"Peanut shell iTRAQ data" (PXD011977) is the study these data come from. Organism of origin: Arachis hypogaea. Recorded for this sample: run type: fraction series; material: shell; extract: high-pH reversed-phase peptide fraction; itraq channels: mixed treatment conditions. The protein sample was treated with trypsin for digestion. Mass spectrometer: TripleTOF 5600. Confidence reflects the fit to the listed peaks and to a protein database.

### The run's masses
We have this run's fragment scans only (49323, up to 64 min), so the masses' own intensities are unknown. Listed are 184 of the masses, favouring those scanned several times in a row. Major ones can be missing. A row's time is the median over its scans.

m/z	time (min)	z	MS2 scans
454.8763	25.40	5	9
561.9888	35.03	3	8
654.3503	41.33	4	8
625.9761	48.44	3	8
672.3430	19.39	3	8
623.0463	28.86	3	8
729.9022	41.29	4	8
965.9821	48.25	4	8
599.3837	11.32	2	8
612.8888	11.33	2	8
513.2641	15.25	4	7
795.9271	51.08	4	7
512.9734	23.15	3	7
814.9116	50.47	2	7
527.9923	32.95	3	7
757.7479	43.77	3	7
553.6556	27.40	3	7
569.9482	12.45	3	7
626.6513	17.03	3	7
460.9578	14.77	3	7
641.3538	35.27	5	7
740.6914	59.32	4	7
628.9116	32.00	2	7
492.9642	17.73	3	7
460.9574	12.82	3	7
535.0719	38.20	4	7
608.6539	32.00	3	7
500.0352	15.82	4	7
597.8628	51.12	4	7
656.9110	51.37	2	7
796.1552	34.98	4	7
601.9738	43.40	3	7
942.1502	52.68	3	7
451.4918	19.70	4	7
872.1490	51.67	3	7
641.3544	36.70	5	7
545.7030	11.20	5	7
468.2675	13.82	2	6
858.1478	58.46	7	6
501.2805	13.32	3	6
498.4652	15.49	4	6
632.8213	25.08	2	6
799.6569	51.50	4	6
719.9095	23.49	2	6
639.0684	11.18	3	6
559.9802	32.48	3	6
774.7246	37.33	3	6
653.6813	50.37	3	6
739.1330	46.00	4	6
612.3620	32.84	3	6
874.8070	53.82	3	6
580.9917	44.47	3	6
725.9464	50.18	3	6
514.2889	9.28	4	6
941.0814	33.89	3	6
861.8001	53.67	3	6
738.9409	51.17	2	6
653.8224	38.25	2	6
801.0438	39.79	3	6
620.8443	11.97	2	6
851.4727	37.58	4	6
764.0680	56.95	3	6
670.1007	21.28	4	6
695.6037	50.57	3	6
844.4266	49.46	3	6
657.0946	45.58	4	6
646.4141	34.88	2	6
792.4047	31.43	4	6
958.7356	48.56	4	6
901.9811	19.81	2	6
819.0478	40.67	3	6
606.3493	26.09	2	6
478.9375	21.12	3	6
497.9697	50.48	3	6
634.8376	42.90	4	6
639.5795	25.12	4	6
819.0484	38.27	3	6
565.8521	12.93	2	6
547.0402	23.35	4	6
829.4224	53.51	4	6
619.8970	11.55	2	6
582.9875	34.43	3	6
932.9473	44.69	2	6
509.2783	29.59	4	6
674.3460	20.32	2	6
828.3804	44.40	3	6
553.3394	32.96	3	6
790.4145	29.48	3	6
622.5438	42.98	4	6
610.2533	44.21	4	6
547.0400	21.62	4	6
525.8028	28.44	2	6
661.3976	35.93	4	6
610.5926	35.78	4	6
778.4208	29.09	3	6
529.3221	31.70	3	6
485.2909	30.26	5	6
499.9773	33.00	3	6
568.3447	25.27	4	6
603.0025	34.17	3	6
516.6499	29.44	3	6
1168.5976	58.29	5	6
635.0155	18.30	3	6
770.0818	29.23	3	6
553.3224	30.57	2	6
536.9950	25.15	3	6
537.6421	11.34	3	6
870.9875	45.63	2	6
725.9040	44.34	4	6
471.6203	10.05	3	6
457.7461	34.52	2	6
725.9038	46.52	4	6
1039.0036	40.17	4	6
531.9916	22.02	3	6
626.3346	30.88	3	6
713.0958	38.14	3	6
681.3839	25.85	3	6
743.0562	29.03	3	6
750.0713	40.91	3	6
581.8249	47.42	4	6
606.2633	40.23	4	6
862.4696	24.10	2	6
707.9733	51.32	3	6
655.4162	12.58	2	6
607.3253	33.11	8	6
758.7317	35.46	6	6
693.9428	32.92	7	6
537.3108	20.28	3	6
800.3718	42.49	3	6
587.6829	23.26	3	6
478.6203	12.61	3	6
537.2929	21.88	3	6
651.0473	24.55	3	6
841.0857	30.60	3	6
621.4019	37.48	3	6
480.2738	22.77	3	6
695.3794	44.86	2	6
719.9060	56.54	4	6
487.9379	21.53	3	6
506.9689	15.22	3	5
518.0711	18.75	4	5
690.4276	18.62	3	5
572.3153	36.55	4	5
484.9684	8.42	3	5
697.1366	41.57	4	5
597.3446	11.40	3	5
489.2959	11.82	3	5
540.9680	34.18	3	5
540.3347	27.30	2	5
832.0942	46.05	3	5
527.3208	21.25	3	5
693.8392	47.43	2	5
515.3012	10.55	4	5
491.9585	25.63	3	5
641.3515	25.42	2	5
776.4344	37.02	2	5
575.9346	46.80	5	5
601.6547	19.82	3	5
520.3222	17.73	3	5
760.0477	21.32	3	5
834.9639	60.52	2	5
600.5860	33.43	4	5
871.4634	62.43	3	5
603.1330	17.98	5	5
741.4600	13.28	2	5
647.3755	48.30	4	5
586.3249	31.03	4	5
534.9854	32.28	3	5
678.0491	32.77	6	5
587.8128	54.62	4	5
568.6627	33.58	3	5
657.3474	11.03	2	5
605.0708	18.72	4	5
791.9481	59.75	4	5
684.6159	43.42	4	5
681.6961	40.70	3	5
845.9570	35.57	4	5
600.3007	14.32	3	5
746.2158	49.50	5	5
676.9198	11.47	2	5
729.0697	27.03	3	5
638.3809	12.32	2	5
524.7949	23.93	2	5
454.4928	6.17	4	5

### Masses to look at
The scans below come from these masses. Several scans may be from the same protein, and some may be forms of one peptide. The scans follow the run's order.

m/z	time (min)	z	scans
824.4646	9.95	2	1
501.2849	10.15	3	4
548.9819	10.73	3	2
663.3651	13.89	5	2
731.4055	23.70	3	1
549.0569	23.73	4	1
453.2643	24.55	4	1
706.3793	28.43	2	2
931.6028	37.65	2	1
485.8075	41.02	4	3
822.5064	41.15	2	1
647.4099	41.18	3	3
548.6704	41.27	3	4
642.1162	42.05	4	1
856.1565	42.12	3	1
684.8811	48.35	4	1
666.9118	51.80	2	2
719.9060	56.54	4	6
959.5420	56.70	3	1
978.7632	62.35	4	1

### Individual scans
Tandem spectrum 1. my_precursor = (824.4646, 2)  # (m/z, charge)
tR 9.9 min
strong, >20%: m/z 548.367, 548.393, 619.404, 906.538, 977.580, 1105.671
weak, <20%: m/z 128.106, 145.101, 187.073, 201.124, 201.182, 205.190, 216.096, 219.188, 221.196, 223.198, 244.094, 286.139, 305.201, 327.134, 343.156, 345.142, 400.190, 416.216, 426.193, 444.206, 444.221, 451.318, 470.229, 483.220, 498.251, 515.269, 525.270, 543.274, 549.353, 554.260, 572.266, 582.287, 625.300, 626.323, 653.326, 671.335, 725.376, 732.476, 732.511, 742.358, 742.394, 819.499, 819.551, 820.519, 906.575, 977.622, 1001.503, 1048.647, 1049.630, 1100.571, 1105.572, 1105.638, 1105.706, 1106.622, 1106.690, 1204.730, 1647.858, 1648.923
Proposed sequence: VTGGEVGAASSLAPK(+304.21)
How sure: 0.99
Not ruled out: none close
From: 60S ribosomal protein L12 (Ahy_A03g016877, A0A445E4L8)
Labelled peaks:
y2	548.367
y3	619.404
y7	977.580
b5	444.206
y1	451.318
TGGE internal	345.142
y9	1105.638
y10	1204.730
b8	671.335
b6	543.274
b5-H2O	426.193
y8	1048.647
GGE internal	244.094
b6-H2O	525.270
GEV internal	286.139
TGG internal	216.096
b13	1100.571
b2	201.124
b8-H2O	653.326
b7-H2O	582.287

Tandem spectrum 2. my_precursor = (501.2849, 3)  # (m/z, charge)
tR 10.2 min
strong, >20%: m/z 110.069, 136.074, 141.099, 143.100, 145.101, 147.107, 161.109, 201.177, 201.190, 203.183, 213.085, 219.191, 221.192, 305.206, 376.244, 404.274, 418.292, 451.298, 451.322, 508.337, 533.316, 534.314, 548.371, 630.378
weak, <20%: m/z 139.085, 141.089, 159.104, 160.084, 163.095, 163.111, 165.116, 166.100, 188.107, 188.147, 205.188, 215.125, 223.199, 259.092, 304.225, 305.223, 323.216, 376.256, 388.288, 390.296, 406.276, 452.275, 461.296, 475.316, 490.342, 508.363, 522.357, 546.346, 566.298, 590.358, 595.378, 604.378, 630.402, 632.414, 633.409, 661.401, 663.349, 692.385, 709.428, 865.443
Proposed sequence: (+304.21)-LPDYNSGK(+304.21)
How sure: 0.99
Not ruled out: none close
From: Mitochondrial outer membrane protein porin (Ahy_Scaffold1g106999, A0A444WU52)
Labelled peaks:
b1	418.292
y1	451.322
imm Y	136.074
y2	508.337
b3	630.378
a1	390.296
y3	595.378
y4-NH3	692.385
y4	709.428

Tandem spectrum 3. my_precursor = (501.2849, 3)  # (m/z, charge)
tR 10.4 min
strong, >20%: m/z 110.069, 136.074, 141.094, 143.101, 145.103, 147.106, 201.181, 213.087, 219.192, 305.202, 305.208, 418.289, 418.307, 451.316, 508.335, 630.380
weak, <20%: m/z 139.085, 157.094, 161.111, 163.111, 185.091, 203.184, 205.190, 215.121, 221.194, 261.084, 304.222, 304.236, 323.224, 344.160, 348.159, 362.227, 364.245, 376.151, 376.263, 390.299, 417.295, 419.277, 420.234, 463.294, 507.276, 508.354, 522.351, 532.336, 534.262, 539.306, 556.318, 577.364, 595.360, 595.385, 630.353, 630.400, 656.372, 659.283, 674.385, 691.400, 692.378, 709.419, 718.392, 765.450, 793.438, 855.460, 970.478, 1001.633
The same precursor as scan 2 and at about the same time. Recurring here: scan 2's b1, b3, y1, y2 and y4.
Proposed sequence: (+304.21)-LPDYNSGK(+304.21)
How sure: 0.99
Not ruled out: none close
From: Mitochondrial outer membrane protein porin (Ahy_Scaffold1g106999, A0A444WU52)
Labelled peaks:
b1	418.289
imm Y	136.074
y1	451.316
y2	508.335
b3	630.380
y3	595.360
a1	390.299
b4	793.438
y4-NH3	692.378
y4	709.419
y3-H2O	577.364
y7-NH3++	534.262
y6-NH3	970.478
PDY internal	376.151
y5-NH3	855.460
y4-H2O	691.400

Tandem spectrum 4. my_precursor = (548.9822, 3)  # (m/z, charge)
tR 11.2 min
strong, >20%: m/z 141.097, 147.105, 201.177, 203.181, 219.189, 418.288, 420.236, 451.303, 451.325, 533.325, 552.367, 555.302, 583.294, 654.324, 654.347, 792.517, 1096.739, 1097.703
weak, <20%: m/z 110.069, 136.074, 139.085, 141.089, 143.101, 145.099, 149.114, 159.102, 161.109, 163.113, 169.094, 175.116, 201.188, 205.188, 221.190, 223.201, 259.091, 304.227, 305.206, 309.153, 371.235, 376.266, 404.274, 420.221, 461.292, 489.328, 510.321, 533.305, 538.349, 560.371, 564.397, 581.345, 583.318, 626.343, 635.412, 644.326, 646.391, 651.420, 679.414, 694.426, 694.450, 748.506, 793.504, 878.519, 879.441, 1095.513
Proposed sequence: (+304.21)-DYAPAGTLTK(+304.21)
How sure: 0.99
Not ruled out: none close
From: Lipoyl synthase, mitochondrial (LIP1, A0A444Y6F7)
Labelled peaks:
y2	552.367
b3	654.347
y1	451.325
b1	420.236
b2	583.294
a2	555.302
imm Y	136.074
b6	879.441
a3	626.343

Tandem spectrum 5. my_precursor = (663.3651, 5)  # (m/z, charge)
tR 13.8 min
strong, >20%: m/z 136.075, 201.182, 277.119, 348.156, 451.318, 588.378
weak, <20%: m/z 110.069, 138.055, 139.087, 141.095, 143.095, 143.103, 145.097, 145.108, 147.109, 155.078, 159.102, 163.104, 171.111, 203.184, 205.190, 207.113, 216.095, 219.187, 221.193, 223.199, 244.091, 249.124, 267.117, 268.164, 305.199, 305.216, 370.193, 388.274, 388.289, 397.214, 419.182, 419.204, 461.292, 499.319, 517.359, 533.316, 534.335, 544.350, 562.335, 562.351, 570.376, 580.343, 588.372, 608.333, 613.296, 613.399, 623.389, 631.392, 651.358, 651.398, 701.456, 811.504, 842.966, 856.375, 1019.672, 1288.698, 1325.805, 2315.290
Proposed sequence: (+42.01)-AYAAM(+15.99)K(+304.21)PTK(+304.21)PGLEESQDQIHK(+304.21)
How sure: 0.90
Not ruled out: none close
From: Small ribosomal subunit protein uS10 domain-containing protein (Ahy_A06g026680, A0A445CL90)
Labelled peaks:
imm Y	136.075
b3	348.156
b2	277.119
y2	588.378
y1	451.318
y15	2315.290
PGL internal	268.164
y3	701.456
a2	249.124

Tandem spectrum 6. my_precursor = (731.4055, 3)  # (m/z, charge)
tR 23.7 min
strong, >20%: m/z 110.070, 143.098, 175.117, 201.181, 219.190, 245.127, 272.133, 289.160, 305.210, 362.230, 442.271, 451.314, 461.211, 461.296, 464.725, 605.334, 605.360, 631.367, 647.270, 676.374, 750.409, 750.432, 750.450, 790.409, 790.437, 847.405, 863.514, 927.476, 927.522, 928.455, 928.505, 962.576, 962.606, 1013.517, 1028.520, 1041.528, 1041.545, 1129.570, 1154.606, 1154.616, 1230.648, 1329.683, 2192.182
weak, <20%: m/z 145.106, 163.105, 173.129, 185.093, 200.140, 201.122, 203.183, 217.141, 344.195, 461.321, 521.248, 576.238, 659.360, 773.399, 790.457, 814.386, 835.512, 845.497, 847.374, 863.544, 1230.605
Proposed sequence: (+304.21)-GVTSTIVTTTHNAPFVSR
How sure: 0.99
Not ruled out: none close
From: Glycosyltransferase (Ahy_A03g014487, A0A445DY27)
Labelled peaks:
prec	2192.182
imm H	110.070
b2	461.296
b6	863.514
y7	790.409
b5	750.432
b1	362.230
y5	605.334
y6	676.374
y2-NH3	245.127
y8	927.476
b12-NH3++	750.409
y12	1329.683
y1	175.117
y9	1028.520
b7	962.576
b4-H2O	631.367
y10	1129.570
tag ion	305.210
y6-NH3	659.360
a6	835.512
y7-NH3	773.399
y3-NH3	344.195
y11	1230.605
b6-H2O	845.497

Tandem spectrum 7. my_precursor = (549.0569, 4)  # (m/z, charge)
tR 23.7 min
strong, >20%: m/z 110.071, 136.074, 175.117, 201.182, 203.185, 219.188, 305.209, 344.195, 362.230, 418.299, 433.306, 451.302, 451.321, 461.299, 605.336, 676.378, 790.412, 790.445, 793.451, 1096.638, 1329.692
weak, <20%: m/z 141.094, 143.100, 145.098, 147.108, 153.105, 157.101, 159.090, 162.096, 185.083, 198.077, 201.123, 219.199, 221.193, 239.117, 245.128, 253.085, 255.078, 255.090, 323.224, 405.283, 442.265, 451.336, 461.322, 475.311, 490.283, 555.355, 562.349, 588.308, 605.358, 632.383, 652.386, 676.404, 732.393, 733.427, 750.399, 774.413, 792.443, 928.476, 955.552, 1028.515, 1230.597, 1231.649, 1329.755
Proposed sequence: (+304.21)-GVTSTIVTTTHNAPFVSR with an M+1 precursor
How sure: 0.99
Not ruled out: none close
From: Glycosyltransferase (Ahy_A03g014487, A0A445DY27)
Labelled peaks:
b1	362.230
b2	461.299
imm H	110.071
y5	605.336
y7	790.412
y1	175.117
a2	433.306
y6	676.378
y12	1329.692
tag ion	305.209
y3-NH3	344.195
b3	562.349
y2-NH3	245.128
y9	1028.515
b12-NH3++	750.399
y4-H2O	490.283
y5-NH3	588.308
y11	1230.597

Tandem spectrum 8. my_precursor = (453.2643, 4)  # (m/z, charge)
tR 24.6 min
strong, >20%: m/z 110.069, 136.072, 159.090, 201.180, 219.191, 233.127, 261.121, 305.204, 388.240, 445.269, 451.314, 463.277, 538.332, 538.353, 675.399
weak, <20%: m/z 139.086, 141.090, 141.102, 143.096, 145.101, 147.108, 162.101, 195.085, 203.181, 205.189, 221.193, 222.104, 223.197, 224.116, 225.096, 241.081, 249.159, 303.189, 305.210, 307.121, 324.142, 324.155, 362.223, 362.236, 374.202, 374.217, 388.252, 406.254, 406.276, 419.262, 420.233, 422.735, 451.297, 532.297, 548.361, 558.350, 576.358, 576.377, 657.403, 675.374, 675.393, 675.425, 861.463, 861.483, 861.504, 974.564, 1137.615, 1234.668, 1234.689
Proposed sequence: (+304.21)-TGLPYIWHSK(+304.21)
How sure: 0.99
Not ruled out: none close
From: UDP-arabinopyranose mutase (Ahy_A05g024137, A0A445D5H5)
Labelled peaks:
b2	463.277
y2	538.353
imm Y	136.072
imm H	110.069
b2-H2O	445.269
imm W	159.090
y1	451.314
y3	675.399
tag ion	305.210
b1	406.254
a3	548.361
b3	576.358
LPY internal	374.202
y4	861.483
y4-NH3++	422.735
y6	1137.615
y3-H2O	657.403
y5	974.564
y7	1234.689
b3-H2O	558.350

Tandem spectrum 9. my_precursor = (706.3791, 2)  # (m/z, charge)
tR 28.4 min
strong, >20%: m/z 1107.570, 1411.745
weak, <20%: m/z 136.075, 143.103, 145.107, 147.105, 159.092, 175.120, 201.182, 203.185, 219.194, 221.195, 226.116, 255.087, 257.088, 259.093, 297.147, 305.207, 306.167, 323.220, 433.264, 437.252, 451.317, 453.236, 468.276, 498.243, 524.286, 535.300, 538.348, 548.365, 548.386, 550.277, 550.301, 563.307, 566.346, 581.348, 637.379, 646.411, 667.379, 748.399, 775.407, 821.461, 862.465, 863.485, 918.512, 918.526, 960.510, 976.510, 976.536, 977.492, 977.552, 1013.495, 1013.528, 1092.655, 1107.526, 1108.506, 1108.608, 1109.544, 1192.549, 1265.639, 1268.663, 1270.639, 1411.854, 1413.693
Proposed sequence: (+304.21)-MNPQLAFMR
How sure: 0.90
Not ruled out: none close
From: SCP2 domain-containing protein (Ahy_B06g086022, A0A444YWH7)
Labelled peaks:
y7	862.465
b2	550.301
y8	976.510
y1	175.120
y3	453.236
b4	775.407

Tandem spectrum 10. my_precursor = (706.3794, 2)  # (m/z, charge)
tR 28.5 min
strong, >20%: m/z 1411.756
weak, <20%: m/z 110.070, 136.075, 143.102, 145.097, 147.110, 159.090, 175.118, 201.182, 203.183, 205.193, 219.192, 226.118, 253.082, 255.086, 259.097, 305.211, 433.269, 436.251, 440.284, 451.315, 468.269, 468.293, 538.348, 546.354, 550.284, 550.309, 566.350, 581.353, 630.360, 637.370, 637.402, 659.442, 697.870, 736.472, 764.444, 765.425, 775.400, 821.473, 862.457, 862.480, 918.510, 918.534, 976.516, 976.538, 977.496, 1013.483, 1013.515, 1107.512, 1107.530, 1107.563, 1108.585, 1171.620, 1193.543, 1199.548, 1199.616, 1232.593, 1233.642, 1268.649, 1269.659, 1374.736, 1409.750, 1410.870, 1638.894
The same precursor as scan 9 and at about the same time. The peaks in common include that scan's b4, y1 and y7.
Proposed sequence: (+304.21)-MNPQLAFMR
How sure: 0.90
Not ruled out: none close
From: SCP2 domain-containing protein (Ahy_B06g086022, A0A444YWH7)
Labelled peaks:
tag ion	305.211
y7	862.457
b1	436.251
y1	175.118
b4	775.400

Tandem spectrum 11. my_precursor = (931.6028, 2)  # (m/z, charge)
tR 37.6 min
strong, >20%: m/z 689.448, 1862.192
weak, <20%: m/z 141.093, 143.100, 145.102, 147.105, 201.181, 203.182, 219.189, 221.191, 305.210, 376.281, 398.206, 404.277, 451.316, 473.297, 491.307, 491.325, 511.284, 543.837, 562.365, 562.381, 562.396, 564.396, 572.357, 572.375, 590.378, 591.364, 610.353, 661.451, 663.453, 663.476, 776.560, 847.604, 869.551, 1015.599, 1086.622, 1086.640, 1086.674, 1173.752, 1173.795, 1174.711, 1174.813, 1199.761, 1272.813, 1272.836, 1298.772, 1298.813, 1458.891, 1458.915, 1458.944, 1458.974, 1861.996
Proposed sequence: (+304.21)-VSVVPSAAALVIK(+304.21)
How sure: 0.99
Not ruled out: none close
From: 60S ribosomal protein L12 (Ahy_A03g016877, A0A445E4L8)
Labelled peaks:
prec	1862.192
b4	689.448
y9	1173.752
b1	404.277
b3	590.378
y1	451.316
y2	564.396
b2	491.307
tag ion	305.210
y12	1458.915
b3-H2O	572.375
b2-H2O	473.297
y10	1272.813
b11	1298.813
PSAAAL internal	511.284
y3	663.476
b8	1015.599
a1	376.281
a4	661.451
y4	776.560
y5	847.604
b9	1086.640
a3	562.381

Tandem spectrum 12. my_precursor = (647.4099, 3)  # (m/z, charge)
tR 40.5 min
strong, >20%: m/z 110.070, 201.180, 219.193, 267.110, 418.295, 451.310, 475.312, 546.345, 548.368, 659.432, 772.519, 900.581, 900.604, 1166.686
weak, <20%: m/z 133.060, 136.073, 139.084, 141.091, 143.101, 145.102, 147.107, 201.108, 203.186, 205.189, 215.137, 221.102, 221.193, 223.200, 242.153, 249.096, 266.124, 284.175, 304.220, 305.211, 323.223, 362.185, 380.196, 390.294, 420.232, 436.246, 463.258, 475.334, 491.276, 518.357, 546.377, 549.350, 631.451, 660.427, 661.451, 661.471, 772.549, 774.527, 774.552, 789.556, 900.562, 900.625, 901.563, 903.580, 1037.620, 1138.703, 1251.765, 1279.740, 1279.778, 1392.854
Proposed sequence: (+304.21)-LGALLQHEIIPK(+304.21)
How sure: 0.99
Not ruled out: none close
From: Mitochondrial outer membrane protein porin (Ahy_Scaffold1g106999, A0A444WU52)
Labelled peaks:
y2	548.368
b4	659.432
b3	546.345
imm H	110.070
b8	1166.686
b1	418.295
b5	772.519
b2	475.312
y1	451.310
b6	900.581
HE internal	267.110
tag ion	305.211
b9	1279.778
b10	1392.854
a3	518.357
HE-H2O internal	249.096
y3	661.451
y4	774.527
y5	903.580
a9	1251.765
QH internal	266.124

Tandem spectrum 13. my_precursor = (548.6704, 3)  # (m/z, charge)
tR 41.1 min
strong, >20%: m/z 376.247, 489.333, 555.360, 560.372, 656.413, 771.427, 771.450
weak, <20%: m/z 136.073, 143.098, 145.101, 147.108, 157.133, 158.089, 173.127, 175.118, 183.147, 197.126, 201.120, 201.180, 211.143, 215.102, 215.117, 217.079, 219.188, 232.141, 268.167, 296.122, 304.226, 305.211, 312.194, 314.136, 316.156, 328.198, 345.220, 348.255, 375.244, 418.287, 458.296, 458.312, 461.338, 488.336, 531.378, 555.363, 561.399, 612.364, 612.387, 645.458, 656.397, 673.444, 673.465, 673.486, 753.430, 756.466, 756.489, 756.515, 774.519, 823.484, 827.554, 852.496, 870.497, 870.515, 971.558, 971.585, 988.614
Proposed sequence: (+304.21)-AIALTVDTPLLGR
How sure: 0.99
Not ruled out: none close
From: (S)-2-hydroxy-acid oxidase (Ahy_B03g061888, A0A444ZSC4)
Labelled peaks:
b1	376.247
b3	560.372
b2	489.333
y5	555.360
y7	771.427
y6	656.413
a2	461.338
b5-H2O	756.489
PL-CO internal	183.147
PL internal	211.143
y1	175.118
tag ion	305.211
b4	673.465
y7-H2O	753.430
y3	345.220
y3-NH3	328.198
y9	971.558
a1	348.255
y2	232.141
y4	458.312
DTP-H2O internal	296.122
y8	870.497
y8-H2O	852.496
TPL internal	312.194
a4	645.458
y2-NH3	215.117
VD internal	215.102
DTP internal	314.136
b7	988.614

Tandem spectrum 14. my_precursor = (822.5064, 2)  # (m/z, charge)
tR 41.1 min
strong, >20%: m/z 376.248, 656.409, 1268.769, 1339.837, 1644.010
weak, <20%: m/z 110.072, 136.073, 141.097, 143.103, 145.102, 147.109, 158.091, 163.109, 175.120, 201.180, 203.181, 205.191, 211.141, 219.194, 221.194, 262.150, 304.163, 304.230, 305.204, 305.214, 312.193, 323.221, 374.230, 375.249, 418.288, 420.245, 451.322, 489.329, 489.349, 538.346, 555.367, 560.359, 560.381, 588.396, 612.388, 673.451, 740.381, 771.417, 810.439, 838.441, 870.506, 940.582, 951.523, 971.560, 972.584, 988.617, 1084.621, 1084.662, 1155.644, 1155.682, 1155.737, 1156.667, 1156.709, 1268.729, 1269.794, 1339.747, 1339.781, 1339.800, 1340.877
The same neutral mass as scan 13, at another charge and at about the same time. Shared peaks include scan 13's b3, b4, b7, y1, y5, y6, y8 and y9.
Proposed sequence: (+304.21)-AIALTVDTPLLGR
How sure: 0.99
Not ruled out: none close
From: (S)-2-hydroxy-acid oxidase (Ahy_B03g061888, A0A444ZSC4)
Labelled peaks:
prec	1644.010
y6	656.409
b1	376.248
y12	1268.769
b3	560.381
b2	489.329
y11	1155.682
y10	1084.621
y1	175.120
y9	971.560
y5	555.367
b4	673.451
y8	870.506
tag ion	305.214
TPL internal	312.193
b7	988.617
y1-NH3	158.091
y5-NH3	538.346

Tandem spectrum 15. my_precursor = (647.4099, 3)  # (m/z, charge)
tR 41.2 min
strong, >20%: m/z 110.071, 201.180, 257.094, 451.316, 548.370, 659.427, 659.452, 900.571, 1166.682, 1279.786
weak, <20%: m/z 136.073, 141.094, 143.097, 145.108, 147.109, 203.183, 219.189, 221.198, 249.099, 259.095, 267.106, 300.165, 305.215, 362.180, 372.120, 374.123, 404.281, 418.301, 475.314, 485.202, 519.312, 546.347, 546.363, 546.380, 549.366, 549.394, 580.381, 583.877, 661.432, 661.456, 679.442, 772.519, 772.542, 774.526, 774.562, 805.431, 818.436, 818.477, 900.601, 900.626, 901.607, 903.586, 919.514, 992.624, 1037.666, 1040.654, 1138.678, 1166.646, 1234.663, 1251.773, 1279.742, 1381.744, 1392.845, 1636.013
Same precursor as scan 12. Recurring here: that scan's b8, b9, b10, y1, y2, y3, y4 and y5.
Proposed sequence: (+304.21)-LGALLQHEIIPK(+304.21)
How sure: 0.99
Not ruled out: none close
From: Mitochondrial outer membrane protein porin (Ahy_Scaffold1g106999, A0A444WU52)
Labelled peaks:
y2	548.370
y1	451.316
b8	1166.682
imm H	110.071
b6	900.571
b4	659.452
b9	1279.786
b1	418.301
b5	772.519
b3	546.363
tag ion	305.215
b10	1392.845
y3	661.456
y5	903.586
HE-H2O internal	249.099
y4	774.526
b2	475.314
a9	1251.773
HE internal	267.106
y6	1040.654

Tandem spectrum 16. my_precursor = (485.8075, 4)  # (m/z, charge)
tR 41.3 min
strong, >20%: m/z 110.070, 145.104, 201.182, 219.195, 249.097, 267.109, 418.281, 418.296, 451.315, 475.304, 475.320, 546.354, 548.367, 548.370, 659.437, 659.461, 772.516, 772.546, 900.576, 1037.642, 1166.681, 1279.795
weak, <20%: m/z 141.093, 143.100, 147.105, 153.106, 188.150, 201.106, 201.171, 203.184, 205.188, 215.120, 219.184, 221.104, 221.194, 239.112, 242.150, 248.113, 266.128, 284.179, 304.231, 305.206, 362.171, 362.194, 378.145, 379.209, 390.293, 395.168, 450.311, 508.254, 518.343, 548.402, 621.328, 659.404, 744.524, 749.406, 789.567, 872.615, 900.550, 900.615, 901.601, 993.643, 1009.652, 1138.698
Same neutral mass as scan 12, at another charge. Recurring here: scan 12's b2, b3, b4, b5, b6, b8, y1 and y2.
Proposed sequence: (+304.21)-LGALLQHEIIPK(+304.21)
How sure: 0.99
Not ruled out: none close
From: Mitochondrial outer membrane protein porin (Ahy_Scaffold1g106999, A0A444WU52)
Labelled peaks:
b3	546.354
y2	548.370
y1	451.315
imm H	110.070
b6	900.576
b4	659.437
b8	1166.681
b5	772.516
b1	418.296
b2	475.320
b7	1037.642
HE-H2O internal	249.097
HE internal	267.109
QHE internal	395.168
LQHE internal	508.254
HE-CO internal	239.112
LQ internal	242.150
a5	744.524
LQH internal	379.209

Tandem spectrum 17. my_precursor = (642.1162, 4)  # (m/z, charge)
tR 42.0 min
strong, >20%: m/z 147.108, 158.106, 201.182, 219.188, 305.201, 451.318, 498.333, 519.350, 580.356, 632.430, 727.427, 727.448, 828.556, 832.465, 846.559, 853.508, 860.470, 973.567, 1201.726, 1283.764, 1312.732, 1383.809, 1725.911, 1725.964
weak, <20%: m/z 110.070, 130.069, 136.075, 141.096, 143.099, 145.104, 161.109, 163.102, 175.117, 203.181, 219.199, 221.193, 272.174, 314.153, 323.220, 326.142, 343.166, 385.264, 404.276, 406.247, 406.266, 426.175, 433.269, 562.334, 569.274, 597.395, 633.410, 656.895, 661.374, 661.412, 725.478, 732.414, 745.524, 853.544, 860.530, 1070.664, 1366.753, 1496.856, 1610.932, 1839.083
Proposed sequence: (+304.21)-TLIITHSNQALNDLFEK(+304.21)
How sure: 0.99
Not ruled out: none close
From: Intron-binding protein aquarius (Ahy_B02g059565, A0A445AGU3)
Labelled peaks:
y1	451.318
b10	1383.809
b9	1312.732
y2	580.356
b13	1725.964
y12++	860.470
y3	727.427
b5	846.559
b2	519.350
b3	632.430
b5-H2O	828.556
b4	745.524
imm H	110.070
b10-NH3	1366.753
b11	1496.856
b1	406.266
b7	1070.664
b12	1610.932
LND internal	343.166
b9++	656.895

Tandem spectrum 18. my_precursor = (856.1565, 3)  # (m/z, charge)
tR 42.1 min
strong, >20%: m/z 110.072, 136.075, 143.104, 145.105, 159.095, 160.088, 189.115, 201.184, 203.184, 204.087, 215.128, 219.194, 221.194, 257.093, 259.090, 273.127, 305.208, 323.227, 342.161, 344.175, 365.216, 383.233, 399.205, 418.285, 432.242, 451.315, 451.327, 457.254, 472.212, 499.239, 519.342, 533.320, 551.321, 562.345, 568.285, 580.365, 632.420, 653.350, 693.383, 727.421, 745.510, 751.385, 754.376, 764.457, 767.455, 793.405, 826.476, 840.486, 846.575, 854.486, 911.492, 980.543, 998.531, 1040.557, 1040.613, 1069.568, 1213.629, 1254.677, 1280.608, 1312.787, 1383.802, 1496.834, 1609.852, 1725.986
Proposed sequence: (+304.21)-TLIITHSNQALNDLFEK(+304.21) with an M+1 precursor
How sure: 0.90
Not ruled out: none close
From: Intron-binding protein aquarius (Ahy_B02g059565, A0A445AGU3)
Labelled peaks:
y1	451.315
b10	1383.802
b4	745.510
b5	846.575
y2	580.365
y2-H2O	562.345
b13-H2O++	854.486
b2	519.342
y3	727.421
b14-NH3++	911.492
b3	632.420
imm H	110.072
y6	1069.568

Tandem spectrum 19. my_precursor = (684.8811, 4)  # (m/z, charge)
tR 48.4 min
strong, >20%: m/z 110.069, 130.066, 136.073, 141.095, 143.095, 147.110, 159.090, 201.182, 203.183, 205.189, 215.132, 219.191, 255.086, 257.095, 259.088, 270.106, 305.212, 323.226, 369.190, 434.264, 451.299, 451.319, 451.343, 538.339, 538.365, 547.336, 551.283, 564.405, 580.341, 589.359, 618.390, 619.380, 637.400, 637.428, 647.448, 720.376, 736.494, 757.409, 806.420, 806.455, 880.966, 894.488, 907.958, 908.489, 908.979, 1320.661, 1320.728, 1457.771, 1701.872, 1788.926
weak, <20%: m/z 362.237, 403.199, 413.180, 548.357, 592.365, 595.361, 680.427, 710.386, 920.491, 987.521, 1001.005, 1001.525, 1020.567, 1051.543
Proposed sequence: (+304.21)-EIAMGLEASNHPFIWVVSK(+304.21)
How sure: 0.90
Not ruled out: none close
From: Glycosyltransferase (Ahy_A03g014487, A0A445DY27)
Labelled peaks:
y1	451.319
imm W	159.090
b13	1701.872
b1	434.264
y3	637.428
tag ion	305.212
imm H	110.069
y4	736.494
b10	1320.661
b2	547.336
b11-H2O++	720.376
b14++	907.958
y16-NH3++	1051.543
b15++	1001.005

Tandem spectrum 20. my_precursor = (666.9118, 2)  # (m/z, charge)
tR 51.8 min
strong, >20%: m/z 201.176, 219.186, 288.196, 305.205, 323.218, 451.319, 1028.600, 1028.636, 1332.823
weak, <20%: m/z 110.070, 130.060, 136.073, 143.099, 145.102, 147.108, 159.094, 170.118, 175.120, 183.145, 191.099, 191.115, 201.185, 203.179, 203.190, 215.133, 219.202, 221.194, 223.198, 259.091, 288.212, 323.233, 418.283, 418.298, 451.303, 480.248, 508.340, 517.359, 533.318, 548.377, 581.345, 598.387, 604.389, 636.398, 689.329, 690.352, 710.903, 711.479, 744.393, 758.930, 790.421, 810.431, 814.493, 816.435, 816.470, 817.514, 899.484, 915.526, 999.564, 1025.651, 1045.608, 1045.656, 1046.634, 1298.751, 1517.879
Proposed sequence: (+304.21)-LVSLVNDLR
How sure: 0.90
Not ruled out: none close
From: Alpha-ketoglutarate-dependent dioxygenase AlkB-like domain-containing protein (Ahy_B03g061942, A0A444ZST5)
Labelled peaks:
prec	1332.823
b7-NH3	1028.600
y8	915.526
b2	517.359
b1	418.298
y1	175.120
y7	816.470
b3	604.389
b7	1045.608

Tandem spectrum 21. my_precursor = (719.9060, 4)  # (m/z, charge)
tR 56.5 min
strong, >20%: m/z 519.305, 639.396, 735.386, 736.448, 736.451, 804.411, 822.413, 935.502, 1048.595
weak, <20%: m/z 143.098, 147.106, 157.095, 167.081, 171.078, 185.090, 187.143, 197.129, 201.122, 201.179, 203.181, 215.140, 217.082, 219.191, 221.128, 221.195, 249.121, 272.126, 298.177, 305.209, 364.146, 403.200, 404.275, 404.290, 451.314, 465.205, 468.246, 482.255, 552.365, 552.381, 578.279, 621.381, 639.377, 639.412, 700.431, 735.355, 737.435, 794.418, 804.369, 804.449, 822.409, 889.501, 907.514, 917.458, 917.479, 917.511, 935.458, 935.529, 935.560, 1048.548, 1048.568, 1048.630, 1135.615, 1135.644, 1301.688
Proposed sequence: (+304.21)-VDTDSIISTTLTFTDIIPSTK(+304.21)
How sure: 0.99
Not ruled out: none close
From: Mitochondrial outer membrane protein porin (Ahy_Scaffold1g106999, A0A444WU52)
Labelled peaks:
y4	736.451
b5	822.413
b6	935.502
b5-H2O	804.411
b4	735.386
b2	519.305
b7	1048.595
y3	639.396
y1	451.314
b1	404.275
b6-H2O	917.479
y2	552.365
TF-CO internal	221.128
TF internal	249.121
SI internal	201.122
TL internal	215.140
PS internal	185.090
TL-CO internal	187.143
IPS internal	298.177
DT internal	217.082
b8	1135.615
a5	794.418
TL-H2O internal	197.129
y3-H2O	621.381
PS-H2O internal	167.081

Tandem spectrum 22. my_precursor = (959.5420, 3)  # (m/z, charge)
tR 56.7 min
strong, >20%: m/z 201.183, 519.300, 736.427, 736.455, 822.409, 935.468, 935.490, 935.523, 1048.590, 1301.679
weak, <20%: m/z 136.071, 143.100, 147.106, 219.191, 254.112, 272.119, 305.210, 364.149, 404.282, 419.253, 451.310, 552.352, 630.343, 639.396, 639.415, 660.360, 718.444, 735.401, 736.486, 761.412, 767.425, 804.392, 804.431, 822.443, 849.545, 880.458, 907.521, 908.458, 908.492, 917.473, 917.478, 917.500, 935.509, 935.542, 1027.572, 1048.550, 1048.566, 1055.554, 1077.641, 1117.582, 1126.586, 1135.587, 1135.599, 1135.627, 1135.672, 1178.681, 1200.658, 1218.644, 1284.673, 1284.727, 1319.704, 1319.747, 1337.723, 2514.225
The same neutral mass as scan 21, at another charge and at about the same time. Recurring here: scan 21's b2, b5, b6, b7, b8, y1, y3 and y4.
Proposed sequence: (+304.21)-VDTDSIISTTLTFTDIIPSTK(+304.21)
How sure: 0.99
Not ruled out: none close
From: Mitochondrial outer membrane protein porin (Ahy_Scaffold1g106999, A0A444WU52)
Labelled peaks:
y4	736.455
b7	1048.590
b6	935.490
b5	822.409
b2	519.300
y1	451.310
y5	849.545
b1	404.282
b10-H2O	1319.704
tag ion	305.210
b5-H2O	804.392
y7	1077.641
FTD internal	364.149
y4-H2O	718.444
b10	1337.723
y8	1178.681
b6-H2O	917.478
b9-H2O	1218.644
y3	639.396
b8	1135.627

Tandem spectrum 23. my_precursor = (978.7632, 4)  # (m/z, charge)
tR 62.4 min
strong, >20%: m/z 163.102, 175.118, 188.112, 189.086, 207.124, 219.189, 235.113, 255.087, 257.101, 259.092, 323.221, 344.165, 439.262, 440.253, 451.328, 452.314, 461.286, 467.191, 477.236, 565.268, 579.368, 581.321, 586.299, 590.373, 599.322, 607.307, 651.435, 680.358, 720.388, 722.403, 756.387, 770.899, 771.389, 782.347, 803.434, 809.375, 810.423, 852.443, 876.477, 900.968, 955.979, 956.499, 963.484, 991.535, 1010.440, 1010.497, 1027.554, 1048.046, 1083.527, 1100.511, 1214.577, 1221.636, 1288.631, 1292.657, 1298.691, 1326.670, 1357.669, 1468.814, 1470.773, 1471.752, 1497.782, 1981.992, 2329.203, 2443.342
Proposed sequence: (+304.21)-LESTYEIREDIQEAIPHLLAYINSEGETAFR
How sure: 0.90
Not ruled out: none close
From: Intron-binding protein aquarius (Ahy_B02g059565, A0A445AGU3)
Labelled peaks:
b14	1981.992
b15++	1048.046
b17	2329.203
b13++	955.979
y9	1010.440
y1	175.118
b18++	1221.636
y4-NH3	477.236
b19+++	852.443
IPHL internal	461.286
b10++	770.899
y7	809.375

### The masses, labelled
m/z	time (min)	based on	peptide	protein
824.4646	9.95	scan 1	VTGGEVGAASSLAPK(+304.21)	60S ribosomal protein L12 (A0A445E4L8)
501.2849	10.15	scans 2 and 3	(+304.21)-LPDYNSGK(+304.21)	Mitochondrial outer membrane protein porin (A0A444WU52)
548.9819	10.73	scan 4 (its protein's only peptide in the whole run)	(+304.21)-DYAPAGTLTK(+304.21)	LIP1 (rests on one peptide)
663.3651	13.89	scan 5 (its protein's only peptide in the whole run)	(+42.01)-AYAAM(+15.99)K(+304.21)PTK(+304.21)PGLEESQDQIHK(+304.21)	Small ribosomal subunit protein uS10 domain-containing protein (A0A445CL90) (rests on one peptide)
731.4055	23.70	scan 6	(+304.21)-GVTSTIVTTTHNAPFVSR	Glycosyltransferase (A0A445DY27)
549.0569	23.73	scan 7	(+304.21)-GVTSTIVTTTHNAPFVSR with an M+1 precursor	Glycosyltransferase (A0A445DY27)
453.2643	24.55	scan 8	(+304.21)-TGLPYIWHSK(+304.21)	UDP-arabinopyranose mutase (A0A445D5H5)
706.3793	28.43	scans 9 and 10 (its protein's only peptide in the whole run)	(+304.21)-MNPQLAFMR	SCP2 domain-containing protein (A0A444YWH7) (rests on one peptide)
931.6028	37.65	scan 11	(+304.21)-VSVVPSAAALVIK(+304.21)	60S ribosomal protein L12 (A0A445E4L8)
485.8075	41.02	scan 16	(+304.21)-LGALLQHEIIPK(+304.21)	Mitochondrial outer membrane protein porin (A0A444WU52)
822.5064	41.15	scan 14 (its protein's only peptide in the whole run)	(+304.21)-AIALTVDTPLLGR	(S)-2-hydroxy-acid oxidase (A0A444ZSC4) (rests on one peptide)
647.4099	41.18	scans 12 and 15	(+304.21)-LGALLQHEIIPK(+304.21)	Mitochondrial outer membrane protein porin (A0A444WU52)
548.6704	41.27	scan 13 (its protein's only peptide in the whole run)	(+304.21)-AIALTVDTPLLGR	(S)-2-hydroxy-acid oxidase (A0A444ZSC4) (rests on one peptide)
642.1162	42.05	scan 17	(+304.21)-TLIITHSNQALNDLFEK(+304.21)	Intron-binding protein aquarius (A0A445AGU3)
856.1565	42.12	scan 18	(+304.21)-TLIITHSNQALNDLFEK(+304.21) with an M+1 precursor	Intron-binding protein aquarius (A0A445AGU3)
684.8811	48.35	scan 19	(+304.21)-EIAMGLEASNHPFIWVVSK(+304.21)	Glycosyltransferase (A0A445DY27)
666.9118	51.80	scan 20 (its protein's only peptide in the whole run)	(+304.21)-LVSLVNDLR	Alpha-ketoglutarate-dependent dioxygenase AlkB-like domain-containing protein (A0A444ZST5) (rests on one peptide)
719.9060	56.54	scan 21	(+304.21)-VDTDSIISTTLTFTDIIPSTK(+304.21)	Mitochondrial outer membrane protein porin (A0A444WU52)
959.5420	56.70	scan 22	(+304.21)-VDTDSIISTTLTFTDIIPSTK(+304.21)	Mitochondrial outer membrane protein porin (A0A444WU52)
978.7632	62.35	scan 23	(+304.21)-LESTYEIREDIQEAIPHLLAYINSEGETAFR	Intron-binding protein aquarius (A0A445AGU3)

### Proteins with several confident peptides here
- Scans 1 and 11: 2 peptides of 60S ribosomal protein L12 (Ahy_A03g016877, A0A445E4L8). These scans cover residues 17-31 and 72-84 of its 166 residues.
- Scans 2, 3, 12, 15, 16, 21 and 22: 3 peptides of Mitochondrial outer membrane protein porin (Ahy_Scaffold1g106999, A0A444WU52). These scans cover residues 71-91, 98-105 and 237-248 of its 276 residues.
- Scans 6, 7 and 19: 2 peptides of Glycosyltransferase (Ahy_A03g014487, A0A445DY27). These scans cover residues 35-52 and 296-314 of its 479 residues.
- Scans 17, 18 and 23: 2 peptides of Intron-binding protein aquarius (Ahy_B02g059565, A0A445AGU3). These scans cover residues 516-546 and 910-926 of its 1571 residues.